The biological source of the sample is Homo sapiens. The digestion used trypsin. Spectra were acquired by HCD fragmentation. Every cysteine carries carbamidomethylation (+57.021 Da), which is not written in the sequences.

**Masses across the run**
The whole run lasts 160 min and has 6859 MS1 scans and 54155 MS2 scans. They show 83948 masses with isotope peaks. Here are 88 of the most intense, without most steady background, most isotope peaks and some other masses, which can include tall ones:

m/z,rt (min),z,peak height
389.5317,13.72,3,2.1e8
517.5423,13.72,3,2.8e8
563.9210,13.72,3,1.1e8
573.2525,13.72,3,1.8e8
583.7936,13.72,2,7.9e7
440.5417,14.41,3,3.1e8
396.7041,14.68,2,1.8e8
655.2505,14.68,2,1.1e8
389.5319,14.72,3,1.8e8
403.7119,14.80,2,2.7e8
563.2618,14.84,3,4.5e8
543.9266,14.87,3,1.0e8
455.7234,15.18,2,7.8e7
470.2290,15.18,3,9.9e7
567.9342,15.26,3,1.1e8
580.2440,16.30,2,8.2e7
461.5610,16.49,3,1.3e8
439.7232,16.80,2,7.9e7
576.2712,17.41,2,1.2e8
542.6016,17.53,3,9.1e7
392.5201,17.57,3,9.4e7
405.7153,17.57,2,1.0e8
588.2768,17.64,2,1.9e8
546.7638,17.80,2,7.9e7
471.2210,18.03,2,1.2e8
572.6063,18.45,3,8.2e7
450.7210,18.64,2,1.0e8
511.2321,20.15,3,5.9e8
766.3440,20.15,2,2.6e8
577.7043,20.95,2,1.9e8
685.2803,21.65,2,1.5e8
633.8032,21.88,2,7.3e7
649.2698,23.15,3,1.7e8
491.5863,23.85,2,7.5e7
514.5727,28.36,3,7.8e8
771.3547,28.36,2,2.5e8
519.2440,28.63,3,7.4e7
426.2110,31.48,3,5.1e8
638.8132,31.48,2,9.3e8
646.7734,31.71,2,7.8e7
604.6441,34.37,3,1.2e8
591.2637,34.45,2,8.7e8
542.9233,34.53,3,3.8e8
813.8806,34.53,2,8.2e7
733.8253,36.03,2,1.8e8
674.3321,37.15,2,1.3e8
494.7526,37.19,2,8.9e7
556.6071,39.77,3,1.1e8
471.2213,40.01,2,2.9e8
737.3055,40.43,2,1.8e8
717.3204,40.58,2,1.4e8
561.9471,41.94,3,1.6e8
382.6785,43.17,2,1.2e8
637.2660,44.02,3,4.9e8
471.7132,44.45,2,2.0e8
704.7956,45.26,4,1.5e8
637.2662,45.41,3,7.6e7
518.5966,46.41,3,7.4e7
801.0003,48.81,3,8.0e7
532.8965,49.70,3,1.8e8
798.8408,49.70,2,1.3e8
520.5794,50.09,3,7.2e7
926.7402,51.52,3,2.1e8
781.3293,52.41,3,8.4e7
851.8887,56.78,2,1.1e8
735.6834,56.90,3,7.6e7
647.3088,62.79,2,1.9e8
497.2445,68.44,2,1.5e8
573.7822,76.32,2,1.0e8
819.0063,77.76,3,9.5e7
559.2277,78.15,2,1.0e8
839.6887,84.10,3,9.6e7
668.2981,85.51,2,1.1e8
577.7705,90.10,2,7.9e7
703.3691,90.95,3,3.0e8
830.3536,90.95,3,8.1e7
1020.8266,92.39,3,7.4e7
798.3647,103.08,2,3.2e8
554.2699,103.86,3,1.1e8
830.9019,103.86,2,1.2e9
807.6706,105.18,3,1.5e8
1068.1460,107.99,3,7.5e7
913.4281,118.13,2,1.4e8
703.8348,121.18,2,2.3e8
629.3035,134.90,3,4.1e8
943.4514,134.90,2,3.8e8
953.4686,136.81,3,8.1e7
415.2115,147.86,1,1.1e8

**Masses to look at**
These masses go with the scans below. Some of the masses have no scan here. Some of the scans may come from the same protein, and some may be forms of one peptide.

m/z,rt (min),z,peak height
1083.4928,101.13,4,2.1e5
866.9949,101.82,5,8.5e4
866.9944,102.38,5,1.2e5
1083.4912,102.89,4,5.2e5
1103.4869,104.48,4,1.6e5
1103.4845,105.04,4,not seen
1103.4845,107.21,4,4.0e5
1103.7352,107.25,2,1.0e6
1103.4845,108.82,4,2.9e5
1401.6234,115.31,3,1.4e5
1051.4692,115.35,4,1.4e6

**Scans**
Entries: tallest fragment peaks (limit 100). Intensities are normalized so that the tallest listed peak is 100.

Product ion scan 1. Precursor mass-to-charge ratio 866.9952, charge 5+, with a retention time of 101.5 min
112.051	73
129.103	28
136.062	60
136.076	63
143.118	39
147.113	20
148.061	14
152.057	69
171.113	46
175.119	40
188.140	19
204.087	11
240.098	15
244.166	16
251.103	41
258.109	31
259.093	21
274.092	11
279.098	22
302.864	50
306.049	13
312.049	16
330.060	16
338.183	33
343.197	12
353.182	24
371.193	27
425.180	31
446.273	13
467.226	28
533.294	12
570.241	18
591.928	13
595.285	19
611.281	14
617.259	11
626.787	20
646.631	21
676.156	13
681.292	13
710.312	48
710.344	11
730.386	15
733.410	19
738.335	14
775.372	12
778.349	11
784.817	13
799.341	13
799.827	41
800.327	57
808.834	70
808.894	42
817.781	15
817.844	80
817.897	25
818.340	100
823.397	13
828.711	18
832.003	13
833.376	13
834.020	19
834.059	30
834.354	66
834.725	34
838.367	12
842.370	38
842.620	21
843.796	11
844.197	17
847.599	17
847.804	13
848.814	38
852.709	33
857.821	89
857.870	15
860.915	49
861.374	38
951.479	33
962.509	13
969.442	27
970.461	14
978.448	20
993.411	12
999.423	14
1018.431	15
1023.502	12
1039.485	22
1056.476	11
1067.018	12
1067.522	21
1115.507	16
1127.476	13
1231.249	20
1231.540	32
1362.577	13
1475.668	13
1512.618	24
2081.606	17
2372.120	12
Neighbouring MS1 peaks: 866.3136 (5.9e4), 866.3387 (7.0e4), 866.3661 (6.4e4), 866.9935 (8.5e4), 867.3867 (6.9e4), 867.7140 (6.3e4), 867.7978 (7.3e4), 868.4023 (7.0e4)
Fragment annotation:
147.113 → y1 +K
533.294 → y5
733.410 → y7 +SL
962.509 → y9 +QT
1023.502 → y19^2+
1067.018 → y20^2+ +S
343.197 → b3 +KDV
951.479 → b9
775.372 → b14^2+
978.448 → b18^2+
129.103 → y1-18
969.442 → b18-18^2+
136.076 → immonium Y
1067.522 → y20^2+ iso1
Proposed sequence: KDVPLGPEDPKEEDGSFDY(+79.97)SDEDNKPLQGSQTSLDGTIK
Estimated confidence: probable, 85%
Close rivals: none in contention
From: Neurofascin (NFASC, O94856)

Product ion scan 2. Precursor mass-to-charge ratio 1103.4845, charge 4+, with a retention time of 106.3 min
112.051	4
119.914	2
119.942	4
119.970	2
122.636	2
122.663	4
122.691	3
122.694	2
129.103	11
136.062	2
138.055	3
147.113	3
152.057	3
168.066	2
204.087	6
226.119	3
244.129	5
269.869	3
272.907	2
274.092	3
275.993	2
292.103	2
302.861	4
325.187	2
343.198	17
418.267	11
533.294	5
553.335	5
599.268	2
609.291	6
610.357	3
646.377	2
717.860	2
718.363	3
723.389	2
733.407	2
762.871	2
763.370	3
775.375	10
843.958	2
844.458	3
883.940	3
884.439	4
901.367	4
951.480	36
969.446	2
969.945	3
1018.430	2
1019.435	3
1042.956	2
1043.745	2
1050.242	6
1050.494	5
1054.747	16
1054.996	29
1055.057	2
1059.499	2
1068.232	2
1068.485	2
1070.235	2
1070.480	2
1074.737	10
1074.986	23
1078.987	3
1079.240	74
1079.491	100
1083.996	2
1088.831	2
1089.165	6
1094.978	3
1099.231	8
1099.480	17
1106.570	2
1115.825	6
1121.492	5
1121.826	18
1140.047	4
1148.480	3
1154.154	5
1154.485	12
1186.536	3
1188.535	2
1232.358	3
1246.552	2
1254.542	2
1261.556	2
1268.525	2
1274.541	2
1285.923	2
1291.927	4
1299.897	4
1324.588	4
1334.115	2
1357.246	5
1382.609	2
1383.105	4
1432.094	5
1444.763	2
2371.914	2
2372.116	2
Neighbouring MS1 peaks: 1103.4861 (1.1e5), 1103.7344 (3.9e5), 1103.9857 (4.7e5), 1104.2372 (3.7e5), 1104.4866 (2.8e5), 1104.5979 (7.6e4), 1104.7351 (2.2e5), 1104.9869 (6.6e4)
Fragment annotation:
147.113 → y1 +K
418.267 → y4 +GTI
533.294 → y5 +D
646.377 → y6 +L
733.407 → y7 +S
1186.536 → y11
762.871 → y14^2+ +PLQ
883.940 → y16^2+ +NK
1188.535 → y21^2+
1154.154 → y30^3+
244.129 → b2 +KD
343.198 → b3 +V
553.335 → b5 +PL
610.357 → b6 +G
951.480 → b9 +PED
717.860 → b13^2+
775.375 → b14^2+ +D
1018.430 → b18^2+
129.103 → y1-18
1382.609 → y25-98^2+
226.119 → b2-18
325.187 → b3-18
969.446 → b18-98^2+
1078.987 → precursor-98^4+
1099.231 → precursor-17^4+
599.268 → internal PKEED
609.291 → internal PLGPED
718.363 → b13^2+ iso1
763.370 → y14^2+ iso1
884.439 → y16^2+ iso1
969.945 → b18-98^2+ iso1
1099.480 → precursor-17^4+ iso1
1154.485 → y30^3+ iso1
1383.105 → y25-98^2+ iso1
Proposed sequence: KDVPLGPEDPKEEDGS(+79.97)FDYSDEDNKPLQGS(+79.97)QTSLDGTIK
Estimated confidence: outside chance, 35%
Close rivals: KDVPLGPEDPKEEDGS(+79.97)FDYSDEDNKPLQGSQT(+79.97)SLDGTIK (outside chance, 20%); KDVPLGPEDPKEEDGS(+79.97)FDYS(+79.97)DEDNKPLQGSQTSLDGTIK (outside chance, 15%); KDVPLGPEDPKEEDGS(+79.97)FDY(+79.97)SDEDNKPLQGSQTSLDGTIK (outside chance, 15%)
These differ only in where the modification sits.
From: Neurofascin (NFASC, O94856)

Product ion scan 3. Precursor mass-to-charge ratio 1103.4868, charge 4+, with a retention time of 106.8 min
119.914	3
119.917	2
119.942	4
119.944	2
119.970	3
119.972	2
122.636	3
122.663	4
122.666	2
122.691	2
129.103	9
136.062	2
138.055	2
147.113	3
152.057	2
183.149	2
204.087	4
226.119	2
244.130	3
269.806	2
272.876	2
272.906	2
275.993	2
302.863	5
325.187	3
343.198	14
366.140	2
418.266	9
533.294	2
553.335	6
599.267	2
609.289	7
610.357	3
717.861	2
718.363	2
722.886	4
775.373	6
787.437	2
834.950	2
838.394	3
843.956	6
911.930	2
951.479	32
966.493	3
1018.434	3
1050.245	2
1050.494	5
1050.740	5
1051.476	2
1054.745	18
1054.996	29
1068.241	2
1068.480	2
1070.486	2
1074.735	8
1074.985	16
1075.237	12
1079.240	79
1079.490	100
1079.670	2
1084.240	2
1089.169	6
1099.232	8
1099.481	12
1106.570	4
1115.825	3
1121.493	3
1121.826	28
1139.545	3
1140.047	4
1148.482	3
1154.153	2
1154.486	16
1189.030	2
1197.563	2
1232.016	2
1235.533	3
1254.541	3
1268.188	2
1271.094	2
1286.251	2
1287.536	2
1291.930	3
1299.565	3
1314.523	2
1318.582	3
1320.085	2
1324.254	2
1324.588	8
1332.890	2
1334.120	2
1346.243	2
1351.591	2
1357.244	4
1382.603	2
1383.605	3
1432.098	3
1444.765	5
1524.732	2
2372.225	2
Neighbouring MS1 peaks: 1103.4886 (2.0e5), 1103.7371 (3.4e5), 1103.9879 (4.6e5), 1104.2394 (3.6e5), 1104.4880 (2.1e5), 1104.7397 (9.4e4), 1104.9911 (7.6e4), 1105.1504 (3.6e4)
Relative to scan 1, this peptide measures about 79.98 Da heavier. Shared peaks include that scan's b3, b9, b14^2+, y1 and y5. Moved by the same mass, divided by the ion's charge: that scan's b18^2+ to 1018.434.
Fragment annotation:
147.113 → y1 +K
418.266 → y4 +GTI
533.294 → y5 +D
1106.570 → y11
1444.765 → y14 +PLQ
722.886 → y14^2+
843.956 → y16^2+ +NK
1154.153 → y30^3+
244.130 → b2 +KD
343.198 → b3 +V
553.335 → b5 +PL
610.357 → b6 +G
951.479 → b9 +PED
717.861 → b13^2+
775.373 → b14^2+ +D
1018.434 → b18^2+
129.103 → y1-18
834.950 → y16-18^2+
1139.545 → y21-98^2+
1382.603 → y25-98^2+
226.119 → b2-18
325.187 → b3-18
838.394 → b16-98^2+
911.930 → b17-98^2+
1099.232 → precursor-17^4+
599.267 → internal PKEED
609.289 → internal PLGPED
718.363 → b13^2+ iso1
1099.481 → precursor-17^4+ iso1
1140.047 → y21-98^2+ iso1
Proposed sequence: KDVPLGPEDPKEEDGS(+79.97)FDYS(+79.97)DEDNKPLQGSQTSLDGTIK
Estimated confidence: favoured, 80%
Close rivals: KDVPLGPEDPKEEDGS(+79.97)FDY(+79.97)SDEDNKPLQGSQTSLDGTIK (outside chance, 5%)
These differ only in where the modification sits.
From: Neurofascin (NFASC, O94856)

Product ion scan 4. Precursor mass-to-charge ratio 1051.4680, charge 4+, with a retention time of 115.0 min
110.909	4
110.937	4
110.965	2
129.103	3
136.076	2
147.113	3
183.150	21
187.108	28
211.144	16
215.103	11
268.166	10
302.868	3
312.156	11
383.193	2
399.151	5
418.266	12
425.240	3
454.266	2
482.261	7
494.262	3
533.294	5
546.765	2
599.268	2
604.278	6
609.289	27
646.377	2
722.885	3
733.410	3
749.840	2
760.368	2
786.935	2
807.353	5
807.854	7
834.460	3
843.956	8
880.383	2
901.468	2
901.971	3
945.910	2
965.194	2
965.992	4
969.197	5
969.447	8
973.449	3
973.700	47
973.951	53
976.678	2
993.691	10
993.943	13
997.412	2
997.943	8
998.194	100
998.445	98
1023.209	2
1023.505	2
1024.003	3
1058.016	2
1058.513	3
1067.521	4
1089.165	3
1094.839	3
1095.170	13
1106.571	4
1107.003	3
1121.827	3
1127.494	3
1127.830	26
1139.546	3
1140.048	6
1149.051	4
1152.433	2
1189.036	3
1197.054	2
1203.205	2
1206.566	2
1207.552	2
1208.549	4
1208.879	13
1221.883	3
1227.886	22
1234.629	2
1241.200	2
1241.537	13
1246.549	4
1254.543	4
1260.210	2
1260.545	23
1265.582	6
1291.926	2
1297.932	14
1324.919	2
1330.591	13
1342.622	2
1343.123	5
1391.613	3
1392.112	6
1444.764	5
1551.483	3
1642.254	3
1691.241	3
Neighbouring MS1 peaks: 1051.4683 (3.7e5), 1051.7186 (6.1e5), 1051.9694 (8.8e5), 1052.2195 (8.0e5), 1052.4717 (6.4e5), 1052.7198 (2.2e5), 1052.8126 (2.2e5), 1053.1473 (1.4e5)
Against scan 1, the neutral mass is about 128.10 Da lighter. The peaks in common include that scan's y1, y5, y7 and y19^2+. Shifted by that mass: scan 1's b3 to 215.103 (b2 here).
Fragment annotation:
147.113 → y1 +K
418.266 → y4 +GTI
533.294 → y5 +D
646.377 → y6 +L
733.410 → y7 +S
834.460 → y8 +T
1106.571 → y11 +GSQ
1234.629 → y12 +Q
1444.764 → y14 +PL
722.885 → y14^2+
786.935 → y15^2+ +K
843.956 → y16^2+ +N
901.468 → y17^2+ +D
965.992 → y18^2+ +E
1023.505 → y19^2+ +D
1107.003 → y20^2+ +S(+79.97)
1391.613 → y25^2+
1127.494 → y30^3+
1241.200 → y33^3+ +PED
1260.210 → y34^3+ +G
997.943 → y36^4+ +PL
215.103 → b2 +DV
312.156 → b3 +P
425.240 → b4 +L
482.261 → b5 +G
129.103 → y1-18
1058.016 → y20-98^2+
1139.546 → y21-98^2+
1197.054 → y22-98^2+
1342.622 → y25-98^2+
187.108 → a2
454.266 → a5
136.076 → immonium Y
901.971 → y17^2+ iso1
1024.003 → y19^2+ iso1
1058.513 → y20-98^2+ iso1
1140.048 → y21-98^2+ iso1
1343.123 → y25-98^2+ iso1
1392.112 → y25^2+ iso1
Proposed sequence: DVPLGPEDPKEEDGSFDYS(+79.97)DEDNKPLQGSQTSLDGTIK
Estimated confidence: secure, 98%
Close rivals: none in contention
From: Neurofascin (NFASC, O94856)

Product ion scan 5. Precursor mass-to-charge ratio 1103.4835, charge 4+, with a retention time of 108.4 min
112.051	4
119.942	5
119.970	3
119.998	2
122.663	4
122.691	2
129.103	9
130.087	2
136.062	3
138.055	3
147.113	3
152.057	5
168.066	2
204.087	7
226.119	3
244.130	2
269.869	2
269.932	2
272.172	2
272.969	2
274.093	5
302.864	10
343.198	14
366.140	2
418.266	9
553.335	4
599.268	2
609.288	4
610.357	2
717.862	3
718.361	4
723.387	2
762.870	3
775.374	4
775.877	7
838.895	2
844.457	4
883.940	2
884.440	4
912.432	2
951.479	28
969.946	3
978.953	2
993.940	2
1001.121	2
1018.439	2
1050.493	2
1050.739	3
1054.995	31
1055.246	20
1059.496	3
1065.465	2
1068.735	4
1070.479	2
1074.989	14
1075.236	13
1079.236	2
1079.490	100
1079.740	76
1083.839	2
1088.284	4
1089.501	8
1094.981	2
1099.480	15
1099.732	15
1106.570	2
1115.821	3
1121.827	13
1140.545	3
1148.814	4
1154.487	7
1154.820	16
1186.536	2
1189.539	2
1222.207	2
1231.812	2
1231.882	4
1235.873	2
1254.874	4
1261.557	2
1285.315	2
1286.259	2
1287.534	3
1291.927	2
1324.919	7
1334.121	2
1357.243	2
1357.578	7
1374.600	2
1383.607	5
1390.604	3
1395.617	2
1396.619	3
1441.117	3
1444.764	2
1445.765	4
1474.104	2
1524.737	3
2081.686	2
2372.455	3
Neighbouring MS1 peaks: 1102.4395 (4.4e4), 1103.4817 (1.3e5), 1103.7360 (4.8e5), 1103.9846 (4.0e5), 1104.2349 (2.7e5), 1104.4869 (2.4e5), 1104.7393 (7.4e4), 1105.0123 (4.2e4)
Fragment annotation:
147.113 → y1 +K
418.266 → y4 +GTI
1186.536 → y11
1524.737 → y14 +PLQ
762.870 → y14^2+
883.940 → y16^2+ +NK
244.130 → b2 +KD
343.198 → b3 +V
553.335 → b5 +PL
610.357 → b6 +G
951.479 → b9 +PED
717.862 → b13^2+
775.374 → b14^2+ +D
1018.439 → b18^2+
129.103 → y1-18
130.087 → y1-17
226.119 → b2-18
718.361 → b13^2+ iso1
775.877 → b14^2+ iso1
884.440 → y16^2+ iso1
Proposed sequence: KDVPLGPEDPKEEDGS(+79.97)FDYSDEDNKPLQGSQTS(+79.97)LDGTIK
Estimated confidence: outside chance, 25%
Close rivals: KDVPLGPEDPKEEDGSFDYS(+79.97)DEDNKPLQGSQTS(+79.97)LDGTIK (outside chance, 15%); KDVPLGPEDPKEEDGS(+79.97)FDYSDEDNKPLQGS(+79.97)QTSLDGTIK (outside chance, 10%); KDVPLGPEDPKEEDGS(+79.97)FDYSDEDNKPLQGSQT(+79.97)SLDGTIK (outside chance, 10%)
These differ only in where the modification sits.
From: Neurofascin (NFASC, O94856), if the peptide is right

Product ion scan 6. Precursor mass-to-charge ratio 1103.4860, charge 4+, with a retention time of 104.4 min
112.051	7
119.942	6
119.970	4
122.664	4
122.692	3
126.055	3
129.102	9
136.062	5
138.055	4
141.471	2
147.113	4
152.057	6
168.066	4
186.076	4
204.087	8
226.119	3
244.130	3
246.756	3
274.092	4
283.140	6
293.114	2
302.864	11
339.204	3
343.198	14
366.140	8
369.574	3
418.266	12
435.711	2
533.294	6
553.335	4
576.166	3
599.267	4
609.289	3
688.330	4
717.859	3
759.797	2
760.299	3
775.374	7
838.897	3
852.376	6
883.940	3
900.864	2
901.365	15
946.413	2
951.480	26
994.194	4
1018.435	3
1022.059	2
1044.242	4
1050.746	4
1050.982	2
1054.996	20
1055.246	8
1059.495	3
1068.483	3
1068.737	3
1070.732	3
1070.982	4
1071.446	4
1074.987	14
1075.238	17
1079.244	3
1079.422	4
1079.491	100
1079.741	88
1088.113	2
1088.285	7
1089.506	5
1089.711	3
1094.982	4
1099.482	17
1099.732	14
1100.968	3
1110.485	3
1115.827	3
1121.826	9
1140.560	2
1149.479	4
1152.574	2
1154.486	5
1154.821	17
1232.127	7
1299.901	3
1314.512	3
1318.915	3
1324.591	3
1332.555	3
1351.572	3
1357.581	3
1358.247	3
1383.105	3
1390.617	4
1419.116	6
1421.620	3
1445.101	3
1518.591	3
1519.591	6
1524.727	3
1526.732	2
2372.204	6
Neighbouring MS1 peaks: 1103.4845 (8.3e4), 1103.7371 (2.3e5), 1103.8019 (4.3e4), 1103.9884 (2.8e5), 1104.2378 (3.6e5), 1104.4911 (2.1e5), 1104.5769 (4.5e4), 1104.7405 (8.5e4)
Fragment annotation:
147.113 → y1 +K
418.266 → y4 +GTI
533.294 → y5 +D
1524.727 → y14
883.940 → y16^2+ +NK
244.130 → b2 +KD
343.198 → b3 +V
553.335 → b5 +PL
951.480 → b9
717.859 → b13^2+
775.374 → b14^2+ +D
1018.435 → b18^2+
129.102 → y1-18
226.119 → b2-18
1050.982 → b19-98^2+
1314.512 → b23-17^2+
Proposed sequence: KDVPLGPEDPKEEDGS(+79.97)FDYSDEDNKPLQGSQTS(+79.97)LDGTIK
Estimated confidence: outside chance, 30%
Close rivals: KDVPLGPEDPKEEDGS(+79.97)FDYSDEDNKPLQGS(+79.97)QTSLDGTIK (outside chance, 20%); KDVPLGPEDPKEEDGS(+79.97)FDYSDEDNKPLQGSQT(+79.97)SLDGTIK (outside chance, 20%); KDVPLGPEDPKEEDGSFDYS(+79.97)DEDNKPLQGSQTS(+79.97)LDGTIK (outside chance, 5%)
These differ only in where the modification sits.
From: Neurofascin (NFASC, O94856), if the peptide is right

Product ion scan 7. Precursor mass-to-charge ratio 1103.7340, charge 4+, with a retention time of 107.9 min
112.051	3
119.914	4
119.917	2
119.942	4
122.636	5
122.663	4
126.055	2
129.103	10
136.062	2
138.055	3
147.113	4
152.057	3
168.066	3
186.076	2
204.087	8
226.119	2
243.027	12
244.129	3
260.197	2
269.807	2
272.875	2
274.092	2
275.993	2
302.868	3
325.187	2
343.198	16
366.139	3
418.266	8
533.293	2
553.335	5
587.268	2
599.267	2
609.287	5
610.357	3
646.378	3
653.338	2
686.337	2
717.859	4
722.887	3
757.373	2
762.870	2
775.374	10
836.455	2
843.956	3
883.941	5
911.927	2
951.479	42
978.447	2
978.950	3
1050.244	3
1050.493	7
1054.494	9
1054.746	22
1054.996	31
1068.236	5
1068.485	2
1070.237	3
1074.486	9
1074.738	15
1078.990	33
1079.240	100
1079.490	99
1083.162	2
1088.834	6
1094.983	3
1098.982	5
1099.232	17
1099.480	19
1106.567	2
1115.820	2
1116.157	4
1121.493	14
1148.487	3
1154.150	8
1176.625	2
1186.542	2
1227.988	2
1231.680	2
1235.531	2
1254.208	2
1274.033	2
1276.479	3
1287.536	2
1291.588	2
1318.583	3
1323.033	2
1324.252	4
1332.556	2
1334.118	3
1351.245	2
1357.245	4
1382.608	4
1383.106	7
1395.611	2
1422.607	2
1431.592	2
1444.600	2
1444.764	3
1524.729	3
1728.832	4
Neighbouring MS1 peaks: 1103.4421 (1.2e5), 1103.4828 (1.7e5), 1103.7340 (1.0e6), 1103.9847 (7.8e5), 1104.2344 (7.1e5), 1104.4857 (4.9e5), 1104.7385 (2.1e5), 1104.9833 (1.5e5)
Fragment annotation:
147.113 → y1 +K
260.197 → y2 +I
418.266 → y4 +GT
533.293 → y5 +D
646.378 → y6 +L
1186.542 → y11
1524.729 → y14 +PLQ
762.870 → y14^2+
883.941 → y16^2+ +NK
1431.592 → y25^2+
1154.150 → y30^3+
244.129 → b2 +KD
343.198 → b3 +V
553.335 → b5 +PL
610.357 → b6 +G
836.455 → b8 +PE
951.479 → b9 +D
1176.625 → b11 +PK
653.338 → b12^2+ +E
717.859 → b13^2+ +E
775.374 → b14^2+ +D
978.447 → b18^2+
1323.033 → b23^2+
129.103 → y1-18
1382.608 → y25-98^2+
226.119 → b2-18
325.187 → b3-18
911.927 → b17-18^2+
1274.033 → b23-98^2+
1078.990 → precursor-98^4+
1098.982 → precursor-18^4+
1099.232 → precursor-17^4+
599.267 → internal PKEED
609.287 → internal PLGPED
978.950 → b18^2+ iso1
1079.240 → precursor-98^4+ iso1
1079.490 → precursor-98^4+ iso2
1099.480 → precursor-17^4+ iso1
1383.106 → y25-98^2+ iso1
Proposed sequence: KDVPLGPEDPKEEDGSFDYS(+79.97)DEDNKPLQGSQTS(+79.97)LDGTIK isolated at M+1
Estimated confidence: outside chance, 25%
Close rivals: KDVPLGPEDPKEEDGSFDYS(+79.97)DEDNKPLQGS(+79.97)QTSLDGTIK isolated at M+1 (outside chance, 15%); KDVPLGPEDPKEEDGSFDYS(+79.97)DEDNKPLQGSQT(+79.97)SLDGTIK isolated at M+1 (outside chance, 10%); KDVPLGPEDPKEEDGSFDY(+79.97)SDEDNKPLQGSQTS(+79.97)LDGTIK isolated at M+1 (outside chance, 10%)
These differ only in where the modification sits.
From: Neurofascin (NFASC, O94856), if the peptide is right

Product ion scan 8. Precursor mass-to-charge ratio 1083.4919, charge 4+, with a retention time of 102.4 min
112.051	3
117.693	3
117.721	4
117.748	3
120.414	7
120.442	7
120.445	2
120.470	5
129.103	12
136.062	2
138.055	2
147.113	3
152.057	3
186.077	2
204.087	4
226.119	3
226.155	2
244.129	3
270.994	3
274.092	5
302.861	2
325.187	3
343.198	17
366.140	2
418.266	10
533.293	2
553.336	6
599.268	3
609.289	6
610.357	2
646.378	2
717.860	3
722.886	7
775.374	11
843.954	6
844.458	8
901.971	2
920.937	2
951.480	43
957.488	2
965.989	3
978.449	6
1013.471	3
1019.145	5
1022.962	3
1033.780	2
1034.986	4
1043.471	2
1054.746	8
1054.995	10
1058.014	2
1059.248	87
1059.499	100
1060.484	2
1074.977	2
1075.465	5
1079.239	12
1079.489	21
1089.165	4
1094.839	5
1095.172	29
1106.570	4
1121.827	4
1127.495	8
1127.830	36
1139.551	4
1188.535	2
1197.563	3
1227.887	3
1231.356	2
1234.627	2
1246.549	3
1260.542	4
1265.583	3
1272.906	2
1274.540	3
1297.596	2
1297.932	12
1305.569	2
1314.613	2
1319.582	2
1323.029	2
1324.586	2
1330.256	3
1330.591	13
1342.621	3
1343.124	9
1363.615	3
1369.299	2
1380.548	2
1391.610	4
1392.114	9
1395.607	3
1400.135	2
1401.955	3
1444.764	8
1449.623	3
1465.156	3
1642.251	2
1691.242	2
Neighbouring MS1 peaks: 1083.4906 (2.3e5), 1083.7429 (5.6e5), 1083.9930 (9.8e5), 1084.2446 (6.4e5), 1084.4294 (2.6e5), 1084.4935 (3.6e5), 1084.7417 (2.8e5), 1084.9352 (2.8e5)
Same neutral mass as scan 1, at another charge. A modification may sit on another residue here, which would move the fragments between the two sites. Recurring here: that scan's b3, b9, b14^2+, b18^2+, y1 and y5.
Fragment annotation:
147.113 → y1 +K
418.266 → y4 +GTI
533.293 → y5 +D
646.378 → y6 +L
1106.570 → y11
1234.627 → y12 +Q
1444.764 → y14 +PL
722.886 → y14^2+
843.954 → y16^2+ +NK
965.989 → y18^2+ +ED
1188.535 → y21^2+ +YS(+79.97)D
1319.582 → y23^2+ +FD
1391.610 → y25^2+ +GS
1127.495 → y30^3+
1330.256 → y36^3+
244.129 → b2 +KD
343.198 → b3 +V
553.336 → b5 +PL
610.357 → b6 +G
951.480 → b9 +PED
717.860 → b13^2+
775.374 → b14^2+ +D
920.937 → b17^2+ +GSF
978.449 → b18^2+ +D
1323.029 → b23^2+
1395.607 → b38^3+
129.103 → y1-18
1058.014 → y20-98^2+
1139.551 → y21-98^2+
1342.621 → y25-98^2+
1400.135 → y26-98^2+
226.119 → b2-18
325.187 → b3-18
1079.239 → precursor-17^4+
599.268 → internal PKEED
609.289 → internal PLGPED
844.458 → y16^2+ iso1
1079.489 → precursor-17^4+ iso1
1343.124 → y25-98^2+ iso1
1392.114 → y25^2+ iso1
Proposed sequence: KDVPLGPEDPKEEDGSFDYS(+79.97)DEDNKPLQGSQTSLDGTIK
Estimated confidence: probable, 95%
Close rivals: KDVPLGPEDPKEEDGSFDY(+79.97)SDEDNKPLQGSQTSLDGTIK (outside chance, 5%)
These differ only in where the modification sits.
From: Neurofascin (NFASC, O94856)

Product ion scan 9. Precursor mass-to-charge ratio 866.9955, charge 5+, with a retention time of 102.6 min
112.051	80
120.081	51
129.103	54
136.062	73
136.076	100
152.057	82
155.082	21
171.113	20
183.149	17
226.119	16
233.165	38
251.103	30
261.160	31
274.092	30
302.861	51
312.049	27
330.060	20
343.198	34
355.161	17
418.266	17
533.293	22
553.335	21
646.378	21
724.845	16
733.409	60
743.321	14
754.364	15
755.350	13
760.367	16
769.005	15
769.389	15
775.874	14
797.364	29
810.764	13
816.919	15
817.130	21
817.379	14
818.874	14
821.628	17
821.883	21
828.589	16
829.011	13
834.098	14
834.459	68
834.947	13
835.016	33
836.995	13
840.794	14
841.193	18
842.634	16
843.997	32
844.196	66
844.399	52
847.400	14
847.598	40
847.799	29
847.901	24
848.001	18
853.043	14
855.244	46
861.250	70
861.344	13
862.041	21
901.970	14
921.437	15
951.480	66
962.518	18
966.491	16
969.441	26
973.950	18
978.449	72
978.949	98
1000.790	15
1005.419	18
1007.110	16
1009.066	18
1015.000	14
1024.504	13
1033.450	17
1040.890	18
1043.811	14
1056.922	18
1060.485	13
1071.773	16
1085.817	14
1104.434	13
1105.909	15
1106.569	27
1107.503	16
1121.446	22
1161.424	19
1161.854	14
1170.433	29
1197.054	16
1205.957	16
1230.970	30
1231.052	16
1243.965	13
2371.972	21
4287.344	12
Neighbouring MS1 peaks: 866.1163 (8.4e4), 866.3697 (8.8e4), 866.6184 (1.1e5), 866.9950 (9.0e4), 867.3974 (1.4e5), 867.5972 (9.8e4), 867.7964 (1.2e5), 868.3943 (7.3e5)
The same precursor as scan 1. Recurring here: scan 1's b3, b9, b18^2+, y5, y7 and y9.
Fragment annotation:
418.266 → y4
533.293 → y5 +D
646.378 → y6 +L
733.409 → y7 +S
834.459 → y8 +T
962.518 → y9 +Q
1106.569 → y11 +GS
343.198 → b3 +KDV
553.335 → b5 +PL
951.480 → b9
847.400 → b16^2+
978.449 → b18^2+ +FD
129.103 → y1-18
834.947 → y16-18^2+
226.119 → b2-18
969.441 → b18-18^2+
120.081 → immonium F
136.076 → immonium Y
847.901 → b16^2+ iso1
978.949 → b18^2+ iso1
Proposed sequence: KDVPLGPEDPKEEDGSFDY(+79.97)SDEDNKPLQGSQTSLDGTIK
Estimated confidence: favoured, 70%
Close rivals: KDVPLGPEDPKEEDGSFDYS(+79.97)DEDNKPLQGSQTSLDGTIK (outside chance, 15%)
These differ only in where the modification sits.
From: Neurofascin (NFASC, O94856)

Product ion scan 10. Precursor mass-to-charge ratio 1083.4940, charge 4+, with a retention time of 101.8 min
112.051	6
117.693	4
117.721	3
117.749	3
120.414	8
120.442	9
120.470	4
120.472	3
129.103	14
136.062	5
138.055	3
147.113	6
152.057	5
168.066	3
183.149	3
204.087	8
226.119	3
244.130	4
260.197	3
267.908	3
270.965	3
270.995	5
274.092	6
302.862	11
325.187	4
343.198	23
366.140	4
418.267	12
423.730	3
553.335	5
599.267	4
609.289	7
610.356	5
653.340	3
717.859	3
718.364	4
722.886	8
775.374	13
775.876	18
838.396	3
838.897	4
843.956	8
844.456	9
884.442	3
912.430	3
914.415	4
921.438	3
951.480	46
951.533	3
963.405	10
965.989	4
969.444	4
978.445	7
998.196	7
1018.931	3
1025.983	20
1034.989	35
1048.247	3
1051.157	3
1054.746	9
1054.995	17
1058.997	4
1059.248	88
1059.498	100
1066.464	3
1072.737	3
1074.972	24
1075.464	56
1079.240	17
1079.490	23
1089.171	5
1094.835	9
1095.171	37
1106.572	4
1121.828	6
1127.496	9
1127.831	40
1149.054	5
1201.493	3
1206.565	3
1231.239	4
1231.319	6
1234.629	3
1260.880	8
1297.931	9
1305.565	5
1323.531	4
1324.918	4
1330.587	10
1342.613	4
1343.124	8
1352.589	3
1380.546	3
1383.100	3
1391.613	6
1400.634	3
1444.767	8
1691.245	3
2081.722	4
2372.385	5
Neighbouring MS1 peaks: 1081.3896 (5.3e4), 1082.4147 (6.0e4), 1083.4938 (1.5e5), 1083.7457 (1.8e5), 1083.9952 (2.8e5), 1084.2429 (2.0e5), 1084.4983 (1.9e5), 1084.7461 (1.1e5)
Same neutral mass as scan 1, at another charge and at about the same time. Shared peaks include that scan's b3, b9, b14^2+, b18^2+ and y1.
Fragment annotation:
147.113 → y1 +K
260.197 → y2 +I
418.267 → y4 +GT
1106.572 → y11
1234.629 → y12 +Q
1444.767 → y14 +PL
722.886 → y14^2+
843.956 → y16^2+ +NK
965.989 → y18^2+ +ED
1391.613 → y25^2+
1127.496 → y30^3+
244.130 → b2 +KD
343.198 → b3 +V
553.335 → b5 +PL
610.356 → b6 +G
951.480 → b9 +PED
653.340 → b12^2+ +PKE
717.859 → b13^2+ +E
775.374 → b14^2+ +D
978.445 → b18^2+
129.103 → y1-18
1383.100 → y25-17^2+
226.119 → b2-18
325.187 → b3-18
838.396 → b16-18^2+
912.430 → b17-17^2+
969.444 → b18-18^2+
1058.997 → precursor-98^4+
1079.240 → precursor-17^4+
599.267 → internal PKEED
609.289 → internal PLGPED
718.364 → b13^2+ iso1
775.876 → b14^2+ iso1
838.897 → b16-18^2+ iso1
844.456 → y16^2+ iso1
1079.490 → precursor-17^4+ iso1
Proposed sequence: KDVPLGPEDPKEEDGSFDY(+79.97)SDEDNKPLQGSQTSLDGTIK
Estimated confidence: favoured, 65%
Close rivals: KDVPLGPEDPKEEDGS(+79.97)FDYSDEDNKPLQGSQTSLDGTIK (outside chance, 20%)
These differ only in where the modification sits.
From: Neurofascin (NFASC, O94856)

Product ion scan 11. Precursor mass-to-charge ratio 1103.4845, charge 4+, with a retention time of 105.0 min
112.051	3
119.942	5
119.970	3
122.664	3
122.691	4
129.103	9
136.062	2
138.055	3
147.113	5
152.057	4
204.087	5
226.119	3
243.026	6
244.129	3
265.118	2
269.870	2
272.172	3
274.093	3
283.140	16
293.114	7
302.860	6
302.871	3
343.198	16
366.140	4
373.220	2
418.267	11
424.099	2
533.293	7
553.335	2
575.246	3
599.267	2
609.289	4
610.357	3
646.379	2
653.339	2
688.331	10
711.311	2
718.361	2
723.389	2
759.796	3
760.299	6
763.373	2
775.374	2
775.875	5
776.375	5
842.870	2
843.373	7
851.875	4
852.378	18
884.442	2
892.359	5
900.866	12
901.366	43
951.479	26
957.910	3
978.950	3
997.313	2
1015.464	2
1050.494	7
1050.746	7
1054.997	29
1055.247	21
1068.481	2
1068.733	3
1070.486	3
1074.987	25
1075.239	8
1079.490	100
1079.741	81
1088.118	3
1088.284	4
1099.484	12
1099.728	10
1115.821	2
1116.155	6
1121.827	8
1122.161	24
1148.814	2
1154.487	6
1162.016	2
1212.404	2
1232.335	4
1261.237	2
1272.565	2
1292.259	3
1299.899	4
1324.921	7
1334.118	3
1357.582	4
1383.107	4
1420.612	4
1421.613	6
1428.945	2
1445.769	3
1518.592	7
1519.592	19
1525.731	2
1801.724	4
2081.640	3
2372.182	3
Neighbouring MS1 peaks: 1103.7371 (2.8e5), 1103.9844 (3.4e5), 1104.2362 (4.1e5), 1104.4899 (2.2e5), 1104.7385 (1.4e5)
Fragment annotation:
147.113 → y1 +K
418.267 → y4 +GTI
533.293 → y5 +D
646.379 → y6 +L
244.129 → b2 +KD
343.198 → b3 +V
553.335 → b5 +PL
610.357 → b6 +G
951.479 → b9 +PED
653.339 → b12^2+ +PKE
775.374 → b14^2+ +ED
129.103 → y1-18
226.119 → b2-18
Proposed sequence: KDVPLGPEDPKEEDGSFDYSDEDNKPLQGS(+79.97)QTS(+79.97)LDGTIK
Estimated confidence: outside chance, 15%
Close rivals: KDVPLGPEDPKEEDGSFDYS(+79.97)DEDNKPLQGSQTS(+79.97)LDGTIK (outside chance, 10%); KDVPLGPEDPKEEDGSFDYSDEDNKPLQGS(+79.97)QT(+79.97)SLDGTIK (outside chance, 10%); KDVPLGPEDPKEEDGS(+79.97)FDYSDEDNKPLQGSQTS(+79.97)LDGTIK (outside chance, 10%)
These differ only in where the modification sits.
From: Neurofascin (NFASC, O94856), if the peptide is right

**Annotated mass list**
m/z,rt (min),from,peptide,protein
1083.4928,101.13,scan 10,KDVPLGPEDPKEEDGSFDY(+79.97)SDEDNKPLQGSQTSLDGTIK (site uncertain),NFASC
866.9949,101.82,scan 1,KDVPLGPEDPKEEDGSFDY(+79.97)SDEDNKPLQGSQTSLDGTIK,NFASC
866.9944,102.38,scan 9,KDVPLGPEDPKEEDGSFDY(+79.97)SDEDNKPLQGSQTSLDGTIK (site uncertain),NFASC
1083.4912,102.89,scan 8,KDVPLGPEDPKEEDGSFDYS(+79.97)DEDNKPLQGSQTSLDGTIK (site uncertain),NFASC
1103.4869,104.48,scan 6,KDVPLGPEDPKEEDGS(+79.97)FDYSDEDNKPLQGSQTS(+79.97)LDGTIK (only a guess),"NFASC, if the peptide is right"
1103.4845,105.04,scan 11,KDVPLGPEDPKEEDGSFDYSDEDNKPLQGS(+79.97)QTS(+79.97)LDGTIK (only a guess),"NFASC, if the peptide is right"
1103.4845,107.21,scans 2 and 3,KDVPLGPEDPKEEDGS(+79.97)FDYS(+79.97)DEDNKPLQGSQTSLDGTIK (site uncertain),NFASC
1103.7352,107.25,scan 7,KDVPLGPEDPKEEDGSFDYS(+79.97)DEDNKPLQGSQTS(+79.97)LDGTIK isolated at M+1 (only a guess),"NFASC, if the peptide is right"
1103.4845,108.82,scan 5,KDVPLGPEDPKEEDGS(+79.97)FDYSDEDNKPLQGSQTS(+79.97)LDGTIK (only a guess),"NFASC, if the peptide is right"
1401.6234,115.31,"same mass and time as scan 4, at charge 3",DVPLGPEDPKEEDGSFDYS(+79.97)DEDNKPLQGSQTSLDGTIK,NFASC
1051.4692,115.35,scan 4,DVPLGPEDPKEEDGSFDYS(+79.97)DEDNKPLQGSQTSLDGTIK,NFASC

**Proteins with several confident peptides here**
- Scans 1, 2, 3, 4, 8, 9 and 10: 2 peptides of Neurofascin (NFASC, O94856). These scans cover residues 1252-1290 of its 1347 residues. Scans 5, 6, 7 and 11 may belong here too.